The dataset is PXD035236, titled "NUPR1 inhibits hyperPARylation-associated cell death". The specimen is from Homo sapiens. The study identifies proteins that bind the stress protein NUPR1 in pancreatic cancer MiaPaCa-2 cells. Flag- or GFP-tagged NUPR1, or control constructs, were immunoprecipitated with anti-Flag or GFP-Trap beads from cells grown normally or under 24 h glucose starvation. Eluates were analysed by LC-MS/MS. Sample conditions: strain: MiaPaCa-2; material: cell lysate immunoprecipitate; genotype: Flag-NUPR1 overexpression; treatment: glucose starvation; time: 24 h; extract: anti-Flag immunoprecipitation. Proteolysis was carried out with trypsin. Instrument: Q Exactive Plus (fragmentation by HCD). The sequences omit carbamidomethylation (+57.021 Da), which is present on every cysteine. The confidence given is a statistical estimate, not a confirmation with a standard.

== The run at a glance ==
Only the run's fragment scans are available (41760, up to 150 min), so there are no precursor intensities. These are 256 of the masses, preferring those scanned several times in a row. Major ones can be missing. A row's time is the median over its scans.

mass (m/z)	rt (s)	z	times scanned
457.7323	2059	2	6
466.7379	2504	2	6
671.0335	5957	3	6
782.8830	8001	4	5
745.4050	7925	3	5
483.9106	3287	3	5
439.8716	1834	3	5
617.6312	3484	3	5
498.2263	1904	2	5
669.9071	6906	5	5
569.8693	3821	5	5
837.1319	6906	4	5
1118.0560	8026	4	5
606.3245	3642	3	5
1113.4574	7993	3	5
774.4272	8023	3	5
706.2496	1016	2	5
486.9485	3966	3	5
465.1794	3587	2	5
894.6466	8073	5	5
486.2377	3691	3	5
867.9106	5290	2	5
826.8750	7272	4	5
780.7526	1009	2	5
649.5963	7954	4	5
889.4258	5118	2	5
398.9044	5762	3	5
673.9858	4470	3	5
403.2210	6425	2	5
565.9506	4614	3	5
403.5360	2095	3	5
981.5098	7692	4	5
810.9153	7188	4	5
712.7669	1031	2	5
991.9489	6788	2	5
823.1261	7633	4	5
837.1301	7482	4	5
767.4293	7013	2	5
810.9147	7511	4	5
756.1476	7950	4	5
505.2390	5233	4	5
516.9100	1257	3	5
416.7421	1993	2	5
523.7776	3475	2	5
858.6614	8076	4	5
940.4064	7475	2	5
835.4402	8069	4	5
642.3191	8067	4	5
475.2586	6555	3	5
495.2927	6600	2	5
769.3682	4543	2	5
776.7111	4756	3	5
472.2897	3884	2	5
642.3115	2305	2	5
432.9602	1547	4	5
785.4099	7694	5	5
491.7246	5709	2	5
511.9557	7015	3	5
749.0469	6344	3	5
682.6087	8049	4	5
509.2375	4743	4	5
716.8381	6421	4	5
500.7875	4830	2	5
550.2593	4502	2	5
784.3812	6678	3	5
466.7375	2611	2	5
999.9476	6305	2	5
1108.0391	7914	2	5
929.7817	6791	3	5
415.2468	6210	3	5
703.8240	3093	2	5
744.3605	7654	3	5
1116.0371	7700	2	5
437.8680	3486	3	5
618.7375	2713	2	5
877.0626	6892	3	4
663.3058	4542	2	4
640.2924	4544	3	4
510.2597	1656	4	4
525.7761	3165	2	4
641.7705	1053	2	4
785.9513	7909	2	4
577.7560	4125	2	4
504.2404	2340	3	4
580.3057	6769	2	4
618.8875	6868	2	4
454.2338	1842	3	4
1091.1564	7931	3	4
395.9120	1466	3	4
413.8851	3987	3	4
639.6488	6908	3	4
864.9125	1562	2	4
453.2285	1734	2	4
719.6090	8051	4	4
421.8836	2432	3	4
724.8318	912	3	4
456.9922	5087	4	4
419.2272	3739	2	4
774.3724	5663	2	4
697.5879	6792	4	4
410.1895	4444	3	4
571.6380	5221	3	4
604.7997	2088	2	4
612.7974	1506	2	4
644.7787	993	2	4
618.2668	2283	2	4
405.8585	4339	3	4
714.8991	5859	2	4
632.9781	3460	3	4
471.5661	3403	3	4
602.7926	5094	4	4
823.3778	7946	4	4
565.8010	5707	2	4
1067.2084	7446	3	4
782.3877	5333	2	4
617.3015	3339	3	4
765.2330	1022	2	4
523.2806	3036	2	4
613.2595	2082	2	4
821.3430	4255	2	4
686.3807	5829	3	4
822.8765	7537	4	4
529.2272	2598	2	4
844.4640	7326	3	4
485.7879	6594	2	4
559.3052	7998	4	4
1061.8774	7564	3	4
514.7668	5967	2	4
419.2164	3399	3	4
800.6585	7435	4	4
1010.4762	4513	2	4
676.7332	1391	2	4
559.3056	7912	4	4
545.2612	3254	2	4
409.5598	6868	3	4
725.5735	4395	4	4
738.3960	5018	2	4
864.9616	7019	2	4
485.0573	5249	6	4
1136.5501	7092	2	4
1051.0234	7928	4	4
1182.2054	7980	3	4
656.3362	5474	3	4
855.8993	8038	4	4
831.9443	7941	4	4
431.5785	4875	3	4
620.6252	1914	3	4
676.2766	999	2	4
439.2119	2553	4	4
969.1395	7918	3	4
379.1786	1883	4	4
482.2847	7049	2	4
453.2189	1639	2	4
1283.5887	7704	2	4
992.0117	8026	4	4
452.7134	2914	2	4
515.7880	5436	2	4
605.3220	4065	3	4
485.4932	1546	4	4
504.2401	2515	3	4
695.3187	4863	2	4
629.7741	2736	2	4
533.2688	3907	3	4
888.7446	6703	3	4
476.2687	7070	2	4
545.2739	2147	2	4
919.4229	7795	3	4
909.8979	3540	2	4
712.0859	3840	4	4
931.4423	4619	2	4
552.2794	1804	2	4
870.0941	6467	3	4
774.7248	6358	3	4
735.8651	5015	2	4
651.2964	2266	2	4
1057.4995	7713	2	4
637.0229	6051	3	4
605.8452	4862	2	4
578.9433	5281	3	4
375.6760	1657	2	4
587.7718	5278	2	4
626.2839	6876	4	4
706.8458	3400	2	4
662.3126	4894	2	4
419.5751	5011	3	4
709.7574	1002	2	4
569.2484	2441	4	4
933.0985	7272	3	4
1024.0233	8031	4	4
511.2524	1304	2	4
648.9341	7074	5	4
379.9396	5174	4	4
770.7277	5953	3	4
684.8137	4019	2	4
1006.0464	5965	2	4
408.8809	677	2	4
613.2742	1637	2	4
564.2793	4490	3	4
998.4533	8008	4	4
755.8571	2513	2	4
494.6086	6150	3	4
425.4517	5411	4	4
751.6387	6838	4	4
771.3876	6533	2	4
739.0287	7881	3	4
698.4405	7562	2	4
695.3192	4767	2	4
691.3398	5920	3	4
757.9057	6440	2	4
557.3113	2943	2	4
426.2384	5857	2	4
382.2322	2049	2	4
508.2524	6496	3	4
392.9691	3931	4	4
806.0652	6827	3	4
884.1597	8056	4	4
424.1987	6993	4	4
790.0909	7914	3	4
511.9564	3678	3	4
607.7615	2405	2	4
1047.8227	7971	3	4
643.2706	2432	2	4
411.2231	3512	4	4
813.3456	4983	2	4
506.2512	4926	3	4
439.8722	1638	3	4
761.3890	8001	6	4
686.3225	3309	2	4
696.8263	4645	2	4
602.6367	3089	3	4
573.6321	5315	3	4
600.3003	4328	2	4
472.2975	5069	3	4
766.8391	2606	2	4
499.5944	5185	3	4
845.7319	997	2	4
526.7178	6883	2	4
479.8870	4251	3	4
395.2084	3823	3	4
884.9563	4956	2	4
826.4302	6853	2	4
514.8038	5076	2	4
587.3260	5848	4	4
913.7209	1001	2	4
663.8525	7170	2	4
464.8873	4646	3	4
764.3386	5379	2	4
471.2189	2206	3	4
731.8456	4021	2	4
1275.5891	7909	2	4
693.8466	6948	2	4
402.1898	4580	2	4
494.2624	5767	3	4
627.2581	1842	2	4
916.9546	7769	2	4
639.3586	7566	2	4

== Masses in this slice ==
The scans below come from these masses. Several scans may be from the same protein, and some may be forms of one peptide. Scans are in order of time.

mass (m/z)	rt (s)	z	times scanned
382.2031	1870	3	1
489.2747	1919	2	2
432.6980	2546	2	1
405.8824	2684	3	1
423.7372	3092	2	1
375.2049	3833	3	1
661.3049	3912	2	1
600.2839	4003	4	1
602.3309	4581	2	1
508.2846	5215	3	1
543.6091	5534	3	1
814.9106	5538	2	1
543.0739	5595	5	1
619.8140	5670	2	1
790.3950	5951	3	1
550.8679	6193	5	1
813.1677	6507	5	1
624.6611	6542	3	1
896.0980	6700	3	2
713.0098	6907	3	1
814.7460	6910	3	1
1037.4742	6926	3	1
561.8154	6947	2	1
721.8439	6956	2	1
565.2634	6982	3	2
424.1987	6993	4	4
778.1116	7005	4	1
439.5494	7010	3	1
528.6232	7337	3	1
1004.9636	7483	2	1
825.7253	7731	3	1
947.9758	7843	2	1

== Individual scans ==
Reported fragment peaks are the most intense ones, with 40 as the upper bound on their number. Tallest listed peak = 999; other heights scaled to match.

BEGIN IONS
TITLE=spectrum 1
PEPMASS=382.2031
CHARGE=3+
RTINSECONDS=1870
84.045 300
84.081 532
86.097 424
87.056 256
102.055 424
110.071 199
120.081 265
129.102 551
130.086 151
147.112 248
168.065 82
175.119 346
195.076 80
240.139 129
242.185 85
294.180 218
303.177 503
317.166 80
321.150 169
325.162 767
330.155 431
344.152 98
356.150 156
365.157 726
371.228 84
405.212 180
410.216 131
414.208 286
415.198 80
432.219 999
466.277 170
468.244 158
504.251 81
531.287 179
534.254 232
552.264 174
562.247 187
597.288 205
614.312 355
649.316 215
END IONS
Top hit: KLENEVEQR (confidence 0.99)
Ion assignments:
ion	m/z
E-H2O immonium	84.045
K-NH3 immonium	84.081
L/I immonium	86.097
N immonium	87.056
E immonium	102.055
y1	175.119
b2	242.185
y2	303.177
b3	371.228
y3-H2O	414.208
y3	432.219
b4-NH3	468.244
y4	531.287
b5-NH3	597.288
b5	614.312

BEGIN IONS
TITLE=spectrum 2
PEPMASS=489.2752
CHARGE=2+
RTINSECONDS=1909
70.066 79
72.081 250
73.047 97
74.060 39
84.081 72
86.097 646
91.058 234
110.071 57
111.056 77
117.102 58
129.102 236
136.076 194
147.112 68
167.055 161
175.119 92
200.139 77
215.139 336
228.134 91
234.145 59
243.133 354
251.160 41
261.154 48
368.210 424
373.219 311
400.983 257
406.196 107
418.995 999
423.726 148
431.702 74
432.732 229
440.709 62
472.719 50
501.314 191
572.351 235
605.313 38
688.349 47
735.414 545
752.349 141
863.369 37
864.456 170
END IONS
Top hit: IEYAKPTR (confidence 0.99)
Ion assignments:
ion	m/z
P immonium	70.066
T immonium	74.060
K-NH3 immonium	84.081
L/I immonium	86.097
Y immonium	136.076
y1	175.119
AK internal	200.139
a2	215.139
b2	243.133
y4++	251.160
y6++	368.210
y3	373.219
b3	406.196
y7-H2O++	423.726
y7++	432.732
y4	501.314
y5	572.351
y6	735.414
y7	864.456

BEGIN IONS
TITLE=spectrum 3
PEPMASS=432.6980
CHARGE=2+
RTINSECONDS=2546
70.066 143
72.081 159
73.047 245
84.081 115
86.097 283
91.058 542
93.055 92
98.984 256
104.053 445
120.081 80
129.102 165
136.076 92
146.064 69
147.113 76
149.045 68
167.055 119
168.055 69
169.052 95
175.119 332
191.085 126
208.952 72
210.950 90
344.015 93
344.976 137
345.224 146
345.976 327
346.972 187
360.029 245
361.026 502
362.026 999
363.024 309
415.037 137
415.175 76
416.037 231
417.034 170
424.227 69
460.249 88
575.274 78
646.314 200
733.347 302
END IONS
Top hit: MSADDGIR (confidence 0.99)
Ion assignments:
ion	m/z
L/I immonium	86.097
M immonium	104.053
y1	175.119
a2	191.085
y3	345.224
y4	460.249
y5	575.274
y6	646.314
y7	733.347

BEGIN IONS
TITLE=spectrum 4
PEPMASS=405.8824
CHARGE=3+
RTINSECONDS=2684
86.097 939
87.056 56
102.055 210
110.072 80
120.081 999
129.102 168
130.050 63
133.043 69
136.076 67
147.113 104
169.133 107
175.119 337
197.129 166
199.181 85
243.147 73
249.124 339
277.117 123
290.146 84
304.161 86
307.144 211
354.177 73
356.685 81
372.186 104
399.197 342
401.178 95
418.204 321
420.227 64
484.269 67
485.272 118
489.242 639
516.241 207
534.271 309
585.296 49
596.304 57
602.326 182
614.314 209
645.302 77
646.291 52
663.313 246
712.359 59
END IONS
Top hit: NKELEIAQDR (confidence 0.99)
Ion assignments:
ion	m/z
L/I immonium	86.097
a1	87.056
E immonium	102.055
y1	175.119
b2	243.147
y2	290.146
b3-H2O	354.177
b3	372.186
y3-NH3	401.178
y3	418.204
b4	485.272
y4	489.242
y5-NH3	585.296
b5-H2O	596.304
y5	602.326
b5	614.314

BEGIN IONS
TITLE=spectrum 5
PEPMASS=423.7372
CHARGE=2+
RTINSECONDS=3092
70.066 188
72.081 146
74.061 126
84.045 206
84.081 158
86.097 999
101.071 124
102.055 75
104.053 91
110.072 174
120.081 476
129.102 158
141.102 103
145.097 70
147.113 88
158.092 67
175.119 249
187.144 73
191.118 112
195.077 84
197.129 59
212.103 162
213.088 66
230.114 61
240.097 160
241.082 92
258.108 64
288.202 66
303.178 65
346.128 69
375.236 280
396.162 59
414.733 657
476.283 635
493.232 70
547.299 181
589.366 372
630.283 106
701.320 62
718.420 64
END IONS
Top hit: QEITSLR (confidence 0.99)
Ion assignments:
ion	m/z
T immonium	74.061
E-H2O immonium	84.045
L/I immonium	86.097
a1	101.071
E immonium	102.055
y1-NH3	158.092
y1	175.119
a2	230.114
b2-H2O	240.097
b2-NH3	241.082
b2	258.108
y2	288.202
y3	375.236
p-H2O++	414.733
y4	476.283
y5	589.366

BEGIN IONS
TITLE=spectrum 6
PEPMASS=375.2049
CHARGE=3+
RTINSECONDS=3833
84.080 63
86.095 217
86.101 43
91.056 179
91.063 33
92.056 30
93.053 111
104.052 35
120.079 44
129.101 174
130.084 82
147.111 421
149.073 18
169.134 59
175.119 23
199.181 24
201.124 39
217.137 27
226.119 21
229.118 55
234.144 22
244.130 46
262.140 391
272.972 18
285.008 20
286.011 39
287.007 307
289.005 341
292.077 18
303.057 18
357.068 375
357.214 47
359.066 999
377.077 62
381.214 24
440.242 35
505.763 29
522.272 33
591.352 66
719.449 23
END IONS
Top hit: LMCKPIFSK (confidence 0.99)
Ion assignments:
ion	m/z
K-NH3 immonium	84.080
L/I immonium	86.095
M immonium	104.052
F immonium	120.079
y1-NH3	130.084
y1	147.111
a2	217.137
y2	234.144
y3	381.214
y7++	440.242
y8++	505.763
y5	591.352
y6	719.449

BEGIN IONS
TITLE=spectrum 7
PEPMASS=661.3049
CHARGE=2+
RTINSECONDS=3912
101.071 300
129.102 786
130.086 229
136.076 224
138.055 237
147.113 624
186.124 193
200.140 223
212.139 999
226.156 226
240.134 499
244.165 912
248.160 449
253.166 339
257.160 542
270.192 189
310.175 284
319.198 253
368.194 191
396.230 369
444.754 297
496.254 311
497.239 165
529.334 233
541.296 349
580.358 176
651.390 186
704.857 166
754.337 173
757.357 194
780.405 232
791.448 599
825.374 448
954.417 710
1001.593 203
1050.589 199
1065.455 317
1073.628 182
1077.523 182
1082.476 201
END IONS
Top hit: unknown
Some peaks fit a peptide that may have been co-isolated: LRPVNPNPLATK [z=2] - y1 147.113, y2 248.160, b2 270.192, y3 319.198, y5 529.334, b5 580.358, b7 791.448, b9 1001.593, y10 1050.589

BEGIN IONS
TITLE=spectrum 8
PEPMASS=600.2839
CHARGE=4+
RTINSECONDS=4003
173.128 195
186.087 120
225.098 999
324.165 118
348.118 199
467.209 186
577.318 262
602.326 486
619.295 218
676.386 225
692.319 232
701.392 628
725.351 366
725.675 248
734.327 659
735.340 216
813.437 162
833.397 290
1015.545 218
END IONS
Top hit: SHVETAGHNIDTCYHVSITEK (confidence 0.90)
Ion assignments:
ion	m/z
b2	225.098
b3	324.165
b9++	467.209
y5	577.318
y10++	619.295
y6	676.386
y18+++	692.319
y7	813.437

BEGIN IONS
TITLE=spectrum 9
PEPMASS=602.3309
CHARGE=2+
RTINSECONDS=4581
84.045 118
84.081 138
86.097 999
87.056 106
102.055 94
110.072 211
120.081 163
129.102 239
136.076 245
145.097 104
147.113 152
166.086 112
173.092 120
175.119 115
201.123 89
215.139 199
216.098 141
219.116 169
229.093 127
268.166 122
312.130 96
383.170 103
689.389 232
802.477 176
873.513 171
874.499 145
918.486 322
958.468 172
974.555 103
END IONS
Top hit: unknown

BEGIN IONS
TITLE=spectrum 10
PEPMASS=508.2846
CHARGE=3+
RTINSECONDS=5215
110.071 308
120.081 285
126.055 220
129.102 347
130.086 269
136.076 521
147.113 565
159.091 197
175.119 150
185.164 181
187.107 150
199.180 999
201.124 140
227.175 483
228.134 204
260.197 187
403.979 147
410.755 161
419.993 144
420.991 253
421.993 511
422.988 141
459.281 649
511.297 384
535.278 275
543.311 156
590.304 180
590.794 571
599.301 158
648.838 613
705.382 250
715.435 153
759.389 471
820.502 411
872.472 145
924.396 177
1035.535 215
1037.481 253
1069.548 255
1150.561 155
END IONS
Top hit: ILVQGCHAAAELIK (confidence 0.99)
Ion assignments:
ion	m/z
H immonium	110.071
y1-H2O	129.102
y1-NH3	130.086
y1	147.113
a2	199.180
b2	227.175
VQ internal	228.134
y2	260.197
y10++	535.278
y11-H2O++	590.304
y11-NH3++	590.794
y11++	599.301
y12++	648.838
y13++	705.382
y7	715.435
y10	1069.548
b11	1150.561

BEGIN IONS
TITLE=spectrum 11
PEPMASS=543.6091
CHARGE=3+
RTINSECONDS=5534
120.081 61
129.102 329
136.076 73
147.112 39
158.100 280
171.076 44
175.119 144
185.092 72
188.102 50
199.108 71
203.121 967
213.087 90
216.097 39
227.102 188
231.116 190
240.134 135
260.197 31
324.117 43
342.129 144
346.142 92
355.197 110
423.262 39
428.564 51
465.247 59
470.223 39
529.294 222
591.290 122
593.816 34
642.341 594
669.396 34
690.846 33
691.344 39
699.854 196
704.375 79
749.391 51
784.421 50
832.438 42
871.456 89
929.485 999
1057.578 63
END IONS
Top hit: MVDPEKPQLGMIDR (confidence 0.99)
Ion assignments:
ion	m/z
y1	175.119
DP-CO internal	185.092
PE-CO internal	199.108
a2	203.121
DP internal	213.087
PE internal	227.102
b2	231.116
DPE-H2O internal	324.117
DPE internal	342.129
b3	346.142
PEK internal	355.197
y11+++	428.564
y8++	465.247
DPEK internal	470.223
y9++	529.294
y5	591.290
y10++	593.816
y11++	642.341
y12-H2O++	690.846
y12-NH3++	691.344
y12++	699.854
y6	704.375
y13++	749.391
y7	832.438
y8	929.485
y9	1057.578

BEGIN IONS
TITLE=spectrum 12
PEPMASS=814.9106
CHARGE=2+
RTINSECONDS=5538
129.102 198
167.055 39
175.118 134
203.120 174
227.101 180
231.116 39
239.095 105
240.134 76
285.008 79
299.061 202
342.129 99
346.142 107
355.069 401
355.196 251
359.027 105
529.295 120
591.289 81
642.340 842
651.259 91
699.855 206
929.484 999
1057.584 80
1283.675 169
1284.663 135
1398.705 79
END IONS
The same neutral mass as scan 11, in a different charge state and at about the same time. Recurring here: scan 11's b3, y1, y5, y8, y9, y9++, y11++ and y12++.
Top hit: MVDPEKPQLGMIDR (confidence 0.90)
Ion assignments:
ion	m/z
y1	175.118
a2	203.120
PE internal	227.101
b2	231.116
DPE internal	342.129
b3	346.142
PEK internal	355.196
y9++	529.295
y5	591.289
y11++	642.340
y12++	699.855
y8	929.484
y9	1057.584
y11	1283.675
y12	1398.705

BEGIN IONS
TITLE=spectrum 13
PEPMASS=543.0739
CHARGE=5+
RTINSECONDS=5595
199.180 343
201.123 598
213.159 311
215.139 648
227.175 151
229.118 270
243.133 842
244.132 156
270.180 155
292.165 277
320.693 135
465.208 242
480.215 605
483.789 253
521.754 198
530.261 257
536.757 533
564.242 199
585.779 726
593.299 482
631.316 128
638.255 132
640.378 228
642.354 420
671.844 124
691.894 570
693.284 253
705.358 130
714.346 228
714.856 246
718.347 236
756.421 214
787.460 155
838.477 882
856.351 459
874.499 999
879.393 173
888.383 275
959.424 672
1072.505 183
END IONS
Top hit: YKPNSSHDIQLSGVLIADDHCTIK (confidence 0.90)
Ion assignments:
ion	m/z
LI-CO internal	199.180
LS internal	201.123
VL internal	213.159
TI internal	215.139
LI internal	227.175
DI internal	229.118
GVL internal	270.180
b2	292.165
b8++	465.208
y8++	480.215
b9++	521.754
y9++	536.757
b10++	585.779
y10++	593.299
PNSSHD internal	638.255
b13++	714.346
y13++	714.856
y7	888.383
y8	959.424
y9	1072.505

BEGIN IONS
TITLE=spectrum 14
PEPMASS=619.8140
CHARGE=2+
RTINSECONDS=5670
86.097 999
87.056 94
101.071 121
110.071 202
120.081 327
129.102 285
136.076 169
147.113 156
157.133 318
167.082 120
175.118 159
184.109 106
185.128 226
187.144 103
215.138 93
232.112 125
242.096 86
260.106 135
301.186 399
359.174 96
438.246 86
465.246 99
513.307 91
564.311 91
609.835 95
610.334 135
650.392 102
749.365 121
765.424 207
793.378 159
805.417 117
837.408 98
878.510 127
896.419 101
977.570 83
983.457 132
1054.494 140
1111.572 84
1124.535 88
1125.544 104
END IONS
Top hit: LAASFQSMEVR (confidence 0.95)
Ion assignments:
ion	m/z
L/I immonium	86.097
Q immonium	101.071
F immonium	120.081
a2	157.133
y1	175.118
b2	185.128
y6	749.365
y7	896.419
y8	983.457
y9	1054.494
y10	1125.544
Further peaks fit a co-eluting peptide: QMVIDVLHPGK [z=2] - y1 147.113, b2 260.106, y3 301.186, b3 359.174, y4 438.246, y6 650.392, y7 765.424, y8 878.510, y9 977.570

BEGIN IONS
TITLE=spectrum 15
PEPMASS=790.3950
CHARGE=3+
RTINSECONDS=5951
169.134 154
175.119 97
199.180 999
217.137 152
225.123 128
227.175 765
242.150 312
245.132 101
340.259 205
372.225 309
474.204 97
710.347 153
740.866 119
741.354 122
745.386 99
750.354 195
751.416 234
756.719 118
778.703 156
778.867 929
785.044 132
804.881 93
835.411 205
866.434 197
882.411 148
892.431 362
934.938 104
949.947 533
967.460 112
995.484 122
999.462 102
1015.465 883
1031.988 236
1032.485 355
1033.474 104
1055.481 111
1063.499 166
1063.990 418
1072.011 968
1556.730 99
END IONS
Top hit: LIIMDNLGPEQERDTGQSPQK (confidence 0.90)
Ion assignments:
ion	m/z
a2	199.180
IM-CO internal	217.137
b2	227.175
IM internal	245.132
b3	340.259
y3	372.225
IMDN internal	474.204
y13-H2O++	741.354
y7	745.386
y13++	750.354
y14++	778.867
y15++	835.411
y16++	892.431
y17++	949.947
y18++	1015.465
y19-NH3++	1063.499
y19++	1072.011
y14	1556.730

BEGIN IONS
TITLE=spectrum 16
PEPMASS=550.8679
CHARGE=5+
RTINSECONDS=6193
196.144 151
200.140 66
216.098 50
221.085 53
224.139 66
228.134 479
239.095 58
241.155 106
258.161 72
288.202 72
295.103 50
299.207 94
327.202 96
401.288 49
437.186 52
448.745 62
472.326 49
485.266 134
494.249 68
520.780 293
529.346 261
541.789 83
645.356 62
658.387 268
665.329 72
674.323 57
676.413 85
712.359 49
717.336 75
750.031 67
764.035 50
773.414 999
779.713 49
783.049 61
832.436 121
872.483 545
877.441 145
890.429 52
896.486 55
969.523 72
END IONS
Top hit: NLVMWRDWEESRQM(ox)VGALLEDR with an M+1 precursor (confidence 0.25); alternatively NLVM(ox)WRDWEESRQMVGALLEDR with an M+1 precursor (confidence 0.25)
Too few site-determining ions to place the modification firmly.
Ion assignments under the best match:
ion	m/z
a2	200.140
b2	228.134
a3	299.207
b3	327.202
y5	645.356
y7	773.414
y8	872.483

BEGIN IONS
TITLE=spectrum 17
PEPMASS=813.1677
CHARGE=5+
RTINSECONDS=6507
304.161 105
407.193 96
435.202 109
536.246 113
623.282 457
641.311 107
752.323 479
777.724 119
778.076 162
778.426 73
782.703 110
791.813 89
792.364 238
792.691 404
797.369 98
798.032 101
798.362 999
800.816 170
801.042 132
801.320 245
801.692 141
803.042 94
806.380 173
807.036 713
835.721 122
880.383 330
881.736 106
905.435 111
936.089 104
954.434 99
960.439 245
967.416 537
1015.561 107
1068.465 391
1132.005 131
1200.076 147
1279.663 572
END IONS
Top hit: YTAAPHPLLSLDPHFSHDGTSSGDSSSGGLTSQESTMER with an M+2 precursor (confidence 0.90)
Ion assignments:
ion	m/z
y2	304.161
b4	407.193
y3	435.202
y4	536.246
y5	623.282
b6	641.311
y6	752.323
y7	880.383
b29+++	960.439
y8	967.416
y9	1068.465
b12	1279.663

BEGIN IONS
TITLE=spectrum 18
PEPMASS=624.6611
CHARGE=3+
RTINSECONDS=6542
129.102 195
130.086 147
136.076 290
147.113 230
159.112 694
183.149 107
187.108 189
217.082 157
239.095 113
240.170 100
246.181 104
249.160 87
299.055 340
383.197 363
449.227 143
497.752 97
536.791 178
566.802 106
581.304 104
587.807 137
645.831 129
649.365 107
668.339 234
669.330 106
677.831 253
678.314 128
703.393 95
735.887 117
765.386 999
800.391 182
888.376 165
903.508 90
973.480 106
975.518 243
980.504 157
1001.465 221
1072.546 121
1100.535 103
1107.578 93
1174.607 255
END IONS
Top hit: SKDAPPFGPPIPSGTTFR (confidence 0.90)
Ion assignments:
ion	m/z
y7++	383.197
b9++	449.227
b10++	497.752
y10++	536.791
y5	581.304
y6	668.339
y14++	735.887
y7	765.386
b8	800.391
y9	975.518
b11	1107.578

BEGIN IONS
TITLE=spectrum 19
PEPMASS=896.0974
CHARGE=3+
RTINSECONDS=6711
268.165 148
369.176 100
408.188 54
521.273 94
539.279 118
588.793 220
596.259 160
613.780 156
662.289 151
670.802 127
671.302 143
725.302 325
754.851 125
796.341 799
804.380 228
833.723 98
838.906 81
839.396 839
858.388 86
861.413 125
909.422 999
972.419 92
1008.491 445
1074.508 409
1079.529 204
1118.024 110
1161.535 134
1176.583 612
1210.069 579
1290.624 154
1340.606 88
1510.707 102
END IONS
Top hit: IGPPSSPSATDKEENPAVLAENCFR (confidence 0.99)
Ion assignments:
ion	m/z
b3	268.165
PPSS internal	369.176
b6-H2O	521.273
b6	539.279
y10++	588.793
y4	596.259
y5	725.302
y6	796.341
b16++	804.380
y14++	838.906
y23+++	839.396
y7	909.422
y8	1008.491
y19++	1074.508
y9	1079.529
y20++	1118.024
y21++	1161.535
y10	1176.583
y22++	1210.069
y11	1290.624
b15	1510.707

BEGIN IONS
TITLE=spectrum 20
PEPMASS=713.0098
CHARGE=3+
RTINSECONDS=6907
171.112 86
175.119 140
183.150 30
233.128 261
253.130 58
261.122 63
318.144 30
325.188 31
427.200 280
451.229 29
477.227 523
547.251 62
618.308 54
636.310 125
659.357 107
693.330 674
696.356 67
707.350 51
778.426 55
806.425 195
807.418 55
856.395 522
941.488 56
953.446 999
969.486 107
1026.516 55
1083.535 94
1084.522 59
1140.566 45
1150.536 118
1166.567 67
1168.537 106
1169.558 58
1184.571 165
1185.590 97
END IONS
Top hit: KLSVACFYGGTPYGGQFER (confidence 0.99)
Ion assignments:
ion	m/z
VA internal	171.112
y1	175.119
PY-CO internal	233.128
PY internal	261.122
PYG internal	318.144
y3	451.229
y8++	477.227
y10-H2O++	547.251
y5	636.310
b6	659.357
y6	693.330
a7	778.426
b7	806.425
y7	856.395
a8	941.488
y8	953.446
b8	969.486
b9	1026.516
b10	1083.535
y11-H2O	1150.536
b11-H2O	1166.567
y11	1168.537
b11	1184.571

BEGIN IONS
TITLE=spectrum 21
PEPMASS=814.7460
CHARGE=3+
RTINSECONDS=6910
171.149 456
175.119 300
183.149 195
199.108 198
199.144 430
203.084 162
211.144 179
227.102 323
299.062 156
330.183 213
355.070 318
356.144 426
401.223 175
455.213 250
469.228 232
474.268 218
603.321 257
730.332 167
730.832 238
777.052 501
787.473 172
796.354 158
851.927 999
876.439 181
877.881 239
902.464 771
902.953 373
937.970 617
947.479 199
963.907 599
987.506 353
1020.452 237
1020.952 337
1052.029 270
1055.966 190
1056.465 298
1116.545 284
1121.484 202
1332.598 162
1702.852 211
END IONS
Top hit: LPEEVATPTTDEEKDSLIAIDR (confidence 0.90)
Ion assignments:
ion	m/z
y1	175.119
a2	183.149
b2	211.144
PEE internal	356.144
PEEV internal	455.213
b4	469.228
y4	474.268
y21+++	777.052
y7	787.473
y15++	851.927
y16++	902.464
y17++	937.970
y18++	987.506
y19++	1052.029
y20++	1116.545
y15	1702.852
Further peaks fit a co-eluting peptide: VVMALGDYMGASCHACIGGTNVR [z=3] - b2 199.144, b3 330.183, b4 401.223, y6 603.321, y8 876.439, y9 947.479

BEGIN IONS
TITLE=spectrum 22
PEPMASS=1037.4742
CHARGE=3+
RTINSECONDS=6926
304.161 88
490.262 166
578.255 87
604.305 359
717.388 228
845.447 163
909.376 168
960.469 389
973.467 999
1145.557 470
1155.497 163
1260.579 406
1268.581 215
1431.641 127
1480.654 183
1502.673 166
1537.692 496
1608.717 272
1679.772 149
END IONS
Top hit: SGAGVCVLHNCIYAAGGYDGQDQLNSVER (confidence 0.99)
Ion assignments:
ion	m/z
y2	304.161
y4	490.262
b11++	578.255
y5	604.305
y6	717.388
y7	845.447
y8	960.469
y10	1145.557
b11	1155.497
y11	1260.579
b12	1268.581
b13	1431.641
y13	1480.654
b14	1502.673
y14	1537.692
y15	1608.717
y16	1679.772

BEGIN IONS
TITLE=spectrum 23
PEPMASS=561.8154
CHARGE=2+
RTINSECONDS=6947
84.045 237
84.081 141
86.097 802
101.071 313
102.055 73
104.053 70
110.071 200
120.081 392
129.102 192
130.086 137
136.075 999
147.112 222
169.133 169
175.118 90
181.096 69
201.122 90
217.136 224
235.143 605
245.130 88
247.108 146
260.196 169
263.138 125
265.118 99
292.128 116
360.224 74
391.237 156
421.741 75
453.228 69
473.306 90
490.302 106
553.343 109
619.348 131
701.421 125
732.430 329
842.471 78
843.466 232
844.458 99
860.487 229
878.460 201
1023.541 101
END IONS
Top hit: VYQLEVMLK (confidence 0.99)
Ion assignments:
ion	m/z
E-H2O immonium	84.045
K-NH3 immonium	84.081
L/I immonium	86.097
Q immonium	101.071
E immonium	102.055
M immonium	104.053
y1-H2O	129.102
y1-NH3	130.086
Y immonium	136.075
y1	147.112
a2	235.143
b2-H2O	245.130
y2	260.196
b2	263.138
YQ internal	292.128
y3	391.237
y7-H2O++	421.741
y4	490.302
y5	619.348
y6	732.430
y7-H2O	842.471
y7-NH3	843.466
y7	860.487
y8	1023.541

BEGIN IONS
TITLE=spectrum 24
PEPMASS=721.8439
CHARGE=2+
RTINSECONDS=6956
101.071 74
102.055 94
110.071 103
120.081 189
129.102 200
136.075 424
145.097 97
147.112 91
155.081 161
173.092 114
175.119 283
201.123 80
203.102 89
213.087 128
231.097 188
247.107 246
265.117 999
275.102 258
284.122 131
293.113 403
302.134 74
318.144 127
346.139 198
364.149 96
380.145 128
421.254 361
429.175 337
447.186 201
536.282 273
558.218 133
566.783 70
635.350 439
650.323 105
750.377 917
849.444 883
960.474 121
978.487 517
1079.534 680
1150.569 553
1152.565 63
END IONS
Top hit: EYATEVDVDFVR (confidence 0.99)
Ion assignments:
ion	m/z
a1	102.055
F immonium	120.081
Y immonium	136.075
AT-CO internal	145.097
AT-H2O internal	155.081
AT internal	173.092
y1	175.119
TE-CO internal	203.102
TE-H2O internal	213.087
TE internal	231.097
a2	265.117
b2-H2O	275.102
ATE-H2O internal	284.122
b2	293.113
ATE internal	302.134
b3-H2O	346.139
b3	364.149
y3	421.254
b4-H2O	447.186
y4	536.282
y10-H2O++	566.783
y5	635.350
y6	750.377
y7	849.444
y8-H2O	960.474
y8	978.487
y9	1079.534
y10	1150.569

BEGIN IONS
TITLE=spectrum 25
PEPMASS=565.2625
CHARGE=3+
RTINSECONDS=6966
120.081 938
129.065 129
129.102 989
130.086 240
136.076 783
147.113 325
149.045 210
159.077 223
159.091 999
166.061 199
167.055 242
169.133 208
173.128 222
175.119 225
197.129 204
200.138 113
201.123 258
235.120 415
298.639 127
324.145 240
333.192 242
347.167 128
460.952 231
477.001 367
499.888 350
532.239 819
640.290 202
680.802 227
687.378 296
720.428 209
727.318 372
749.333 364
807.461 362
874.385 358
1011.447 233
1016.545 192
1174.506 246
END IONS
Top hit: VPHWYHFSCFWK (confidence 0.99)
Ion assignments:
ion	m/z
F immonium	120.081
y1-H2O	129.102
y1-NH3	130.086
Y immonium	136.076
y1	147.113
W immonium	159.091
a2	169.133
b2	197.129
PH internal	235.120
HW internal	324.145
y2	333.192
y10+++	499.888
y11+++	532.239
y4	640.290
y9++	680.802
y5	727.318
y10++	749.333
y6	874.385
y7	1011.447
y8	1174.506

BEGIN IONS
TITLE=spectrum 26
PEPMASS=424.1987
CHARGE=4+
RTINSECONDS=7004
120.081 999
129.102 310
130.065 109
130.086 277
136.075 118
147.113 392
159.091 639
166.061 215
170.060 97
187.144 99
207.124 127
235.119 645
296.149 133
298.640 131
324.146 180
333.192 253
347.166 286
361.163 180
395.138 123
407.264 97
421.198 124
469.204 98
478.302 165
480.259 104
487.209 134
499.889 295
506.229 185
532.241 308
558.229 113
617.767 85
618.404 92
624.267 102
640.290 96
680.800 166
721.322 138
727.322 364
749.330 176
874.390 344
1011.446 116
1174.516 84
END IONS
Same neutral mass as scan 25, at another charge. Shared peaks include that scan's y5, y6, y7, y8, y9++, y10++, y10+++ and y11+++.
Top hit: VPHWYHFSCFWK (confidence 0.99)
Ion assignments:
ion	m/z
F immonium	120.081
y1-H2O	129.102
y1-NH3	130.086
Y immonium	136.075
y1	147.113
W immonium	159.091
PH-CO internal	207.124
PH internal	235.119
HW-CO internal	296.149
HW internal	324.146
y2	333.192
FSC internal	395.138
PHW internal	421.198
y3	480.259
HWY internal	487.209
y10+++	499.889
y7++	506.229
y11+++	532.241
HWYH internal	624.267
y4	640.290
y9++	680.800
PHWYH internal	721.322
y5	727.322
y10++	749.330
y6	874.390
y7	1011.446
y8	1174.516

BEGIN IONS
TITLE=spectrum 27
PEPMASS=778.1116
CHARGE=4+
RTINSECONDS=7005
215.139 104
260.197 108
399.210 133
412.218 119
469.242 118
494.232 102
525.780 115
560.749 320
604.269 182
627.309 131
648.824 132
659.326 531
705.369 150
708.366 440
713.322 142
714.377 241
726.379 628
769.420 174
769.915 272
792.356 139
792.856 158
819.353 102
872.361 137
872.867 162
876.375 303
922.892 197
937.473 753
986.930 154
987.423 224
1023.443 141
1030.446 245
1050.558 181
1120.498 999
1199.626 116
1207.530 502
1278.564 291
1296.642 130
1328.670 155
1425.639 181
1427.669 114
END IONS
Top hit: TLSTHSVPNISGATCSAFASPFGCPYSHR (confidence 0.99)
Ion assignments:
ion	m/z
b2	215.139
y3	399.210
b8++	412.218
b9++	469.242
b10++	525.780
y9++	560.749
y10++	604.269
b6	627.309
y5	659.326
b7-H2O	708.366
y12++	713.322
b7	726.379
y14++	792.356
y14++ M+1	792.856
y6	819.353
y15++	872.361
y15++ M+1	872.867
y7	876.375
y16++	922.892
b9	937.473
y18++	986.930
y8	1023.443
y19++	1030.446
b10	1050.558
y9	1120.498
y10	1207.530
y11	1278.564
y12	1425.639

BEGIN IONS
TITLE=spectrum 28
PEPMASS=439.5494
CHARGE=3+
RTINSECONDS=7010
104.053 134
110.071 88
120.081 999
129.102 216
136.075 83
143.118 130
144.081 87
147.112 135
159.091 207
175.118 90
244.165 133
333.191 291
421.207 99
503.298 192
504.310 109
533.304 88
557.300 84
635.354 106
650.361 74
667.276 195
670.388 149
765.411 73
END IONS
Top hit: KYEMDFGIWK (confidence 0.99)
Ion assignments:
ion	m/z
M immonium	104.053
F immonium	120.081
y1-H2O	129.102
Y immonium	136.075
y1	147.112
W immonium	159.091
y2	333.191
b3	421.207
y4	503.298
y5	650.361
b5	667.276

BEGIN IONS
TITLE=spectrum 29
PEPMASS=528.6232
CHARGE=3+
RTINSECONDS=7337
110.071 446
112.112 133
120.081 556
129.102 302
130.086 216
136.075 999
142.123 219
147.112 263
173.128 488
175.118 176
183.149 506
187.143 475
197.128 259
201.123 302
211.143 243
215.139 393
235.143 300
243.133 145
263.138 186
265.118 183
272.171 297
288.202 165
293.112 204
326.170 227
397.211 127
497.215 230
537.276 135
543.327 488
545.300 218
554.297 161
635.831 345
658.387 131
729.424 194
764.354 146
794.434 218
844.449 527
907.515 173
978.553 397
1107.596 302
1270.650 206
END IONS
Top hit: ITVYEALNHPWLK (confidence 0.99)
Ion assignments:
ion	m/z
H immonium	110.071
y1-H2O	129.102
y1-NH3	130.086
Y immonium	136.075
y1	147.112
TV-CO internal	173.128
a2	187.143
b2-H2O	197.128
TV internal	201.123
b2	215.139
VY-CO internal	235.143
VY internal	263.138
YE-CO internal	265.118
y4++	272.171
YE internal	293.112
y4	543.327
y9-H2O++	545.300
y9++	554.297
y10++	635.831
y6	794.434
y7	907.515
y8	978.553
y9	1107.596
y10	1270.650

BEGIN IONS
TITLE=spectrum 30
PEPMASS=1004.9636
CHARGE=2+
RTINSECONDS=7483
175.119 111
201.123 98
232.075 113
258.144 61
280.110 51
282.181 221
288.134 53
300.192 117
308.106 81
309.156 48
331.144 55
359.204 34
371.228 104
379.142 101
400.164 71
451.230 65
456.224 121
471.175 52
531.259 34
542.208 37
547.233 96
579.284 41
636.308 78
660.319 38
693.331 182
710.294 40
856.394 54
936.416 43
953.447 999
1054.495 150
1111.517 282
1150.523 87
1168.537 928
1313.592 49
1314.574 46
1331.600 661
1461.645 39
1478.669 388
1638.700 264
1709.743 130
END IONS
Compared with scan 20, the neutral mass is about 128.09 Da lighter. Recurring here: that scan's y1, y3, y5, y6, y7, y8 and y11. Moved by the same mass: scan 20's b6 to 531.259 (b5 here).
Top hit: LSVACFYGGTPYGGQFER (confidence 0.99)
Ion assignments:
ion	m/z
y1	175.119
b2	201.123
AC internal	232.075
SVA internal	258.144
CF-CO internal	280.110
b3-H2O	282.181
b3	300.192
CF internal	308.106
VAC internal	331.144
b4	371.228
ACF internal	379.142
y3	451.230
b5	531.259
ACFY internal	542.208
y4	579.284
y5	636.308
b6-H2O	660.319
y6	693.331
y7	856.394
y8-NH3	936.416
y8	953.447
y9	1054.495
y10	1111.517
y11-H2O	1150.523
y11	1168.537
y12-H2O	1313.592
y12-NH3	1314.574
y12	1331.600
y13-NH3	1461.645
y13	1478.669
y14	1638.700
y15	1709.743

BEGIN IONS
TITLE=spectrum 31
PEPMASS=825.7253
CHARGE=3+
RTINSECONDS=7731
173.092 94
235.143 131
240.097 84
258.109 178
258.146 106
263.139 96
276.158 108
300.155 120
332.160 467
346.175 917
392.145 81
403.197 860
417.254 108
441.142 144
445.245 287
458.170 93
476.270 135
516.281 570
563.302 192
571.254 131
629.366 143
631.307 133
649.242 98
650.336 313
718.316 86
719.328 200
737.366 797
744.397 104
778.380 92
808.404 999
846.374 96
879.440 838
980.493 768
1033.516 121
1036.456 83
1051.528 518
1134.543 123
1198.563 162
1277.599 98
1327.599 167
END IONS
Top hit: unassigned

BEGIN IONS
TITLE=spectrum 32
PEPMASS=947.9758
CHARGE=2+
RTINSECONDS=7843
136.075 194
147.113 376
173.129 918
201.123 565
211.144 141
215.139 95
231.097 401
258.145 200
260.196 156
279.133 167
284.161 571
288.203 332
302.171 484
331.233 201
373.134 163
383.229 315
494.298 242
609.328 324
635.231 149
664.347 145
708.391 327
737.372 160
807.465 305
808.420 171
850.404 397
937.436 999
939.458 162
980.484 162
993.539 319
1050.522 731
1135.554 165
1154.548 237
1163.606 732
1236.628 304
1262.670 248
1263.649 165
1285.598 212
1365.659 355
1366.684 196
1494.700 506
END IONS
Top hit: SITVEENEWVVDYALK (confidence 0.99)
Ion assignments:
ion	m/z
Y immonium	136.075
y1	147.113
a2	173.129
b2	201.123
IT internal	215.139
y2	260.196
b3-H2O	284.161
b3	302.171
y3	331.233
EEN internal	373.134
b4-H2O	383.229
y4	494.298
y5	609.328
y6	708.391
y7	807.465
p-NH3++	939.458
y8	993.539
y10	1236.628
y11	1365.659
y12	1494.700

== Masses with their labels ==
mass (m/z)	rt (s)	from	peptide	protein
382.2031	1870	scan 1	KLENEVEQR	TPR
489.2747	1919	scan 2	IEYAKPTR	HNRNPL
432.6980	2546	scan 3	MSADDGIR	SNTB2
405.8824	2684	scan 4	NKELEIAQDR	TPR
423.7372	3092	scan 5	QEITSLR	KIF14
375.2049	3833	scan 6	LMCKPIFSK	EIF2S3
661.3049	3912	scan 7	not assigned	-
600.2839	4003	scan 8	SHVETAGHNIDTCYHVSITEK	PHLDB2
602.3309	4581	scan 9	not assigned	-
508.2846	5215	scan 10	ILVQGCHAAAELIK	SNTB2
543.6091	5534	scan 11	MVDPEKPQLGMIDR	PARP1
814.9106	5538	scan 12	MVDPEKPQLGMIDR	PARP1
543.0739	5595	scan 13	YKPNSSHDIQLSGVLIADDHCTIK	KIF14
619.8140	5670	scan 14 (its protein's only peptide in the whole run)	LAASFQSMEVR	RRAGA (or a close relative) (rests on one peptide)
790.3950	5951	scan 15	LIIMDNLGPEQERDTGQSPQK	SIPA1L3
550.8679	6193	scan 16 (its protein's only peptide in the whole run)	NLVMWRDWEESRQM(ox)VGALLEDR with an M+1 precursor (only a guess)	EMC9, if the peptide is right (rests on one peptide)
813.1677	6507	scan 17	YTAAPHPLLSLDPHFSHDGTSSGDSSSGGLTSQESTMER with an M+2 precursor	SIPA1L3
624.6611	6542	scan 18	SKDAPPFGPPIPSGTTFR	SIPA1L3
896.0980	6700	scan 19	IGPPSSPSATDKEENPAVLAENCFR	EFR3A
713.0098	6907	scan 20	KLSVACFYGGTPYGGQFER	DDX21
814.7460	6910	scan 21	LPEEVATPTTDEEKDSLIAIDR	POLR1A
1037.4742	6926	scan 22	SGAGVCVLHNCIYAAGGYDGQDQLNSVER	KEAP1
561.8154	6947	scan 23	VYQLEVMLK	SIPA1L3
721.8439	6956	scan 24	EYATEVDVDFVR	AP2B1 (or a close relative)
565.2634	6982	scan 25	VPHWYHFSCFWK	PARP1
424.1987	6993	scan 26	VPHWYHFSCFWK	PARP1
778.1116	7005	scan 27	TLSTHSVPNISGATCSAFASPFGCPYSHR	ITPRID2
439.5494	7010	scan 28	KYEMDFGIWK	NUP107
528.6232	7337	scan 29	ITVYEALNHPWLK	CASK
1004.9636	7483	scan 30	LSVACFYGGTPYGGQFER	DDX21
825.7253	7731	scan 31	not assigned	-
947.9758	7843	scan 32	SITVEENEWVVDYALK	NOP2

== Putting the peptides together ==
- Scans 1 and 4: 2 peptides of Nucleoprotein TPR (TPR, P12270). These scans cover residues 96-105 and 854-862 of its 2363 residues.
- Scans 3 and 10: 2 peptides of Beta-2-syntrophin (SNTB2, Q13425). These scans cover residues 431-444 and 490-497 of its 540 residues.
- Scans 5 and 13: 2 peptides of Kinesin-like protein KIF14 (KIF14, Q15058). These scans cover residues 746-752 and 830-853 of its 1648 residues.
- Scans 11, 12, 25 and 26: 2 peptides of Poly [ADP-ribose] polymerase 1 (PARP1, P09874). These scans cover residues 48-59 and 143-156 of its 1014 residues.
- Scans 15, 17, 18 and 23: 4 peptides of Signal-induced proliferation-associated 1-like protein 3 (SIPA1L3, O60292). These scans cover residues 770-787, 1179-1217, 1517-1537 and 1718-1726 of its 1781 residues.
- Scans 20 and 30: 2 peptides of Nucleolar RNA helicase 2 (DDX21, Q9NR30). These scans cover residues 286-304 of its 783 residues.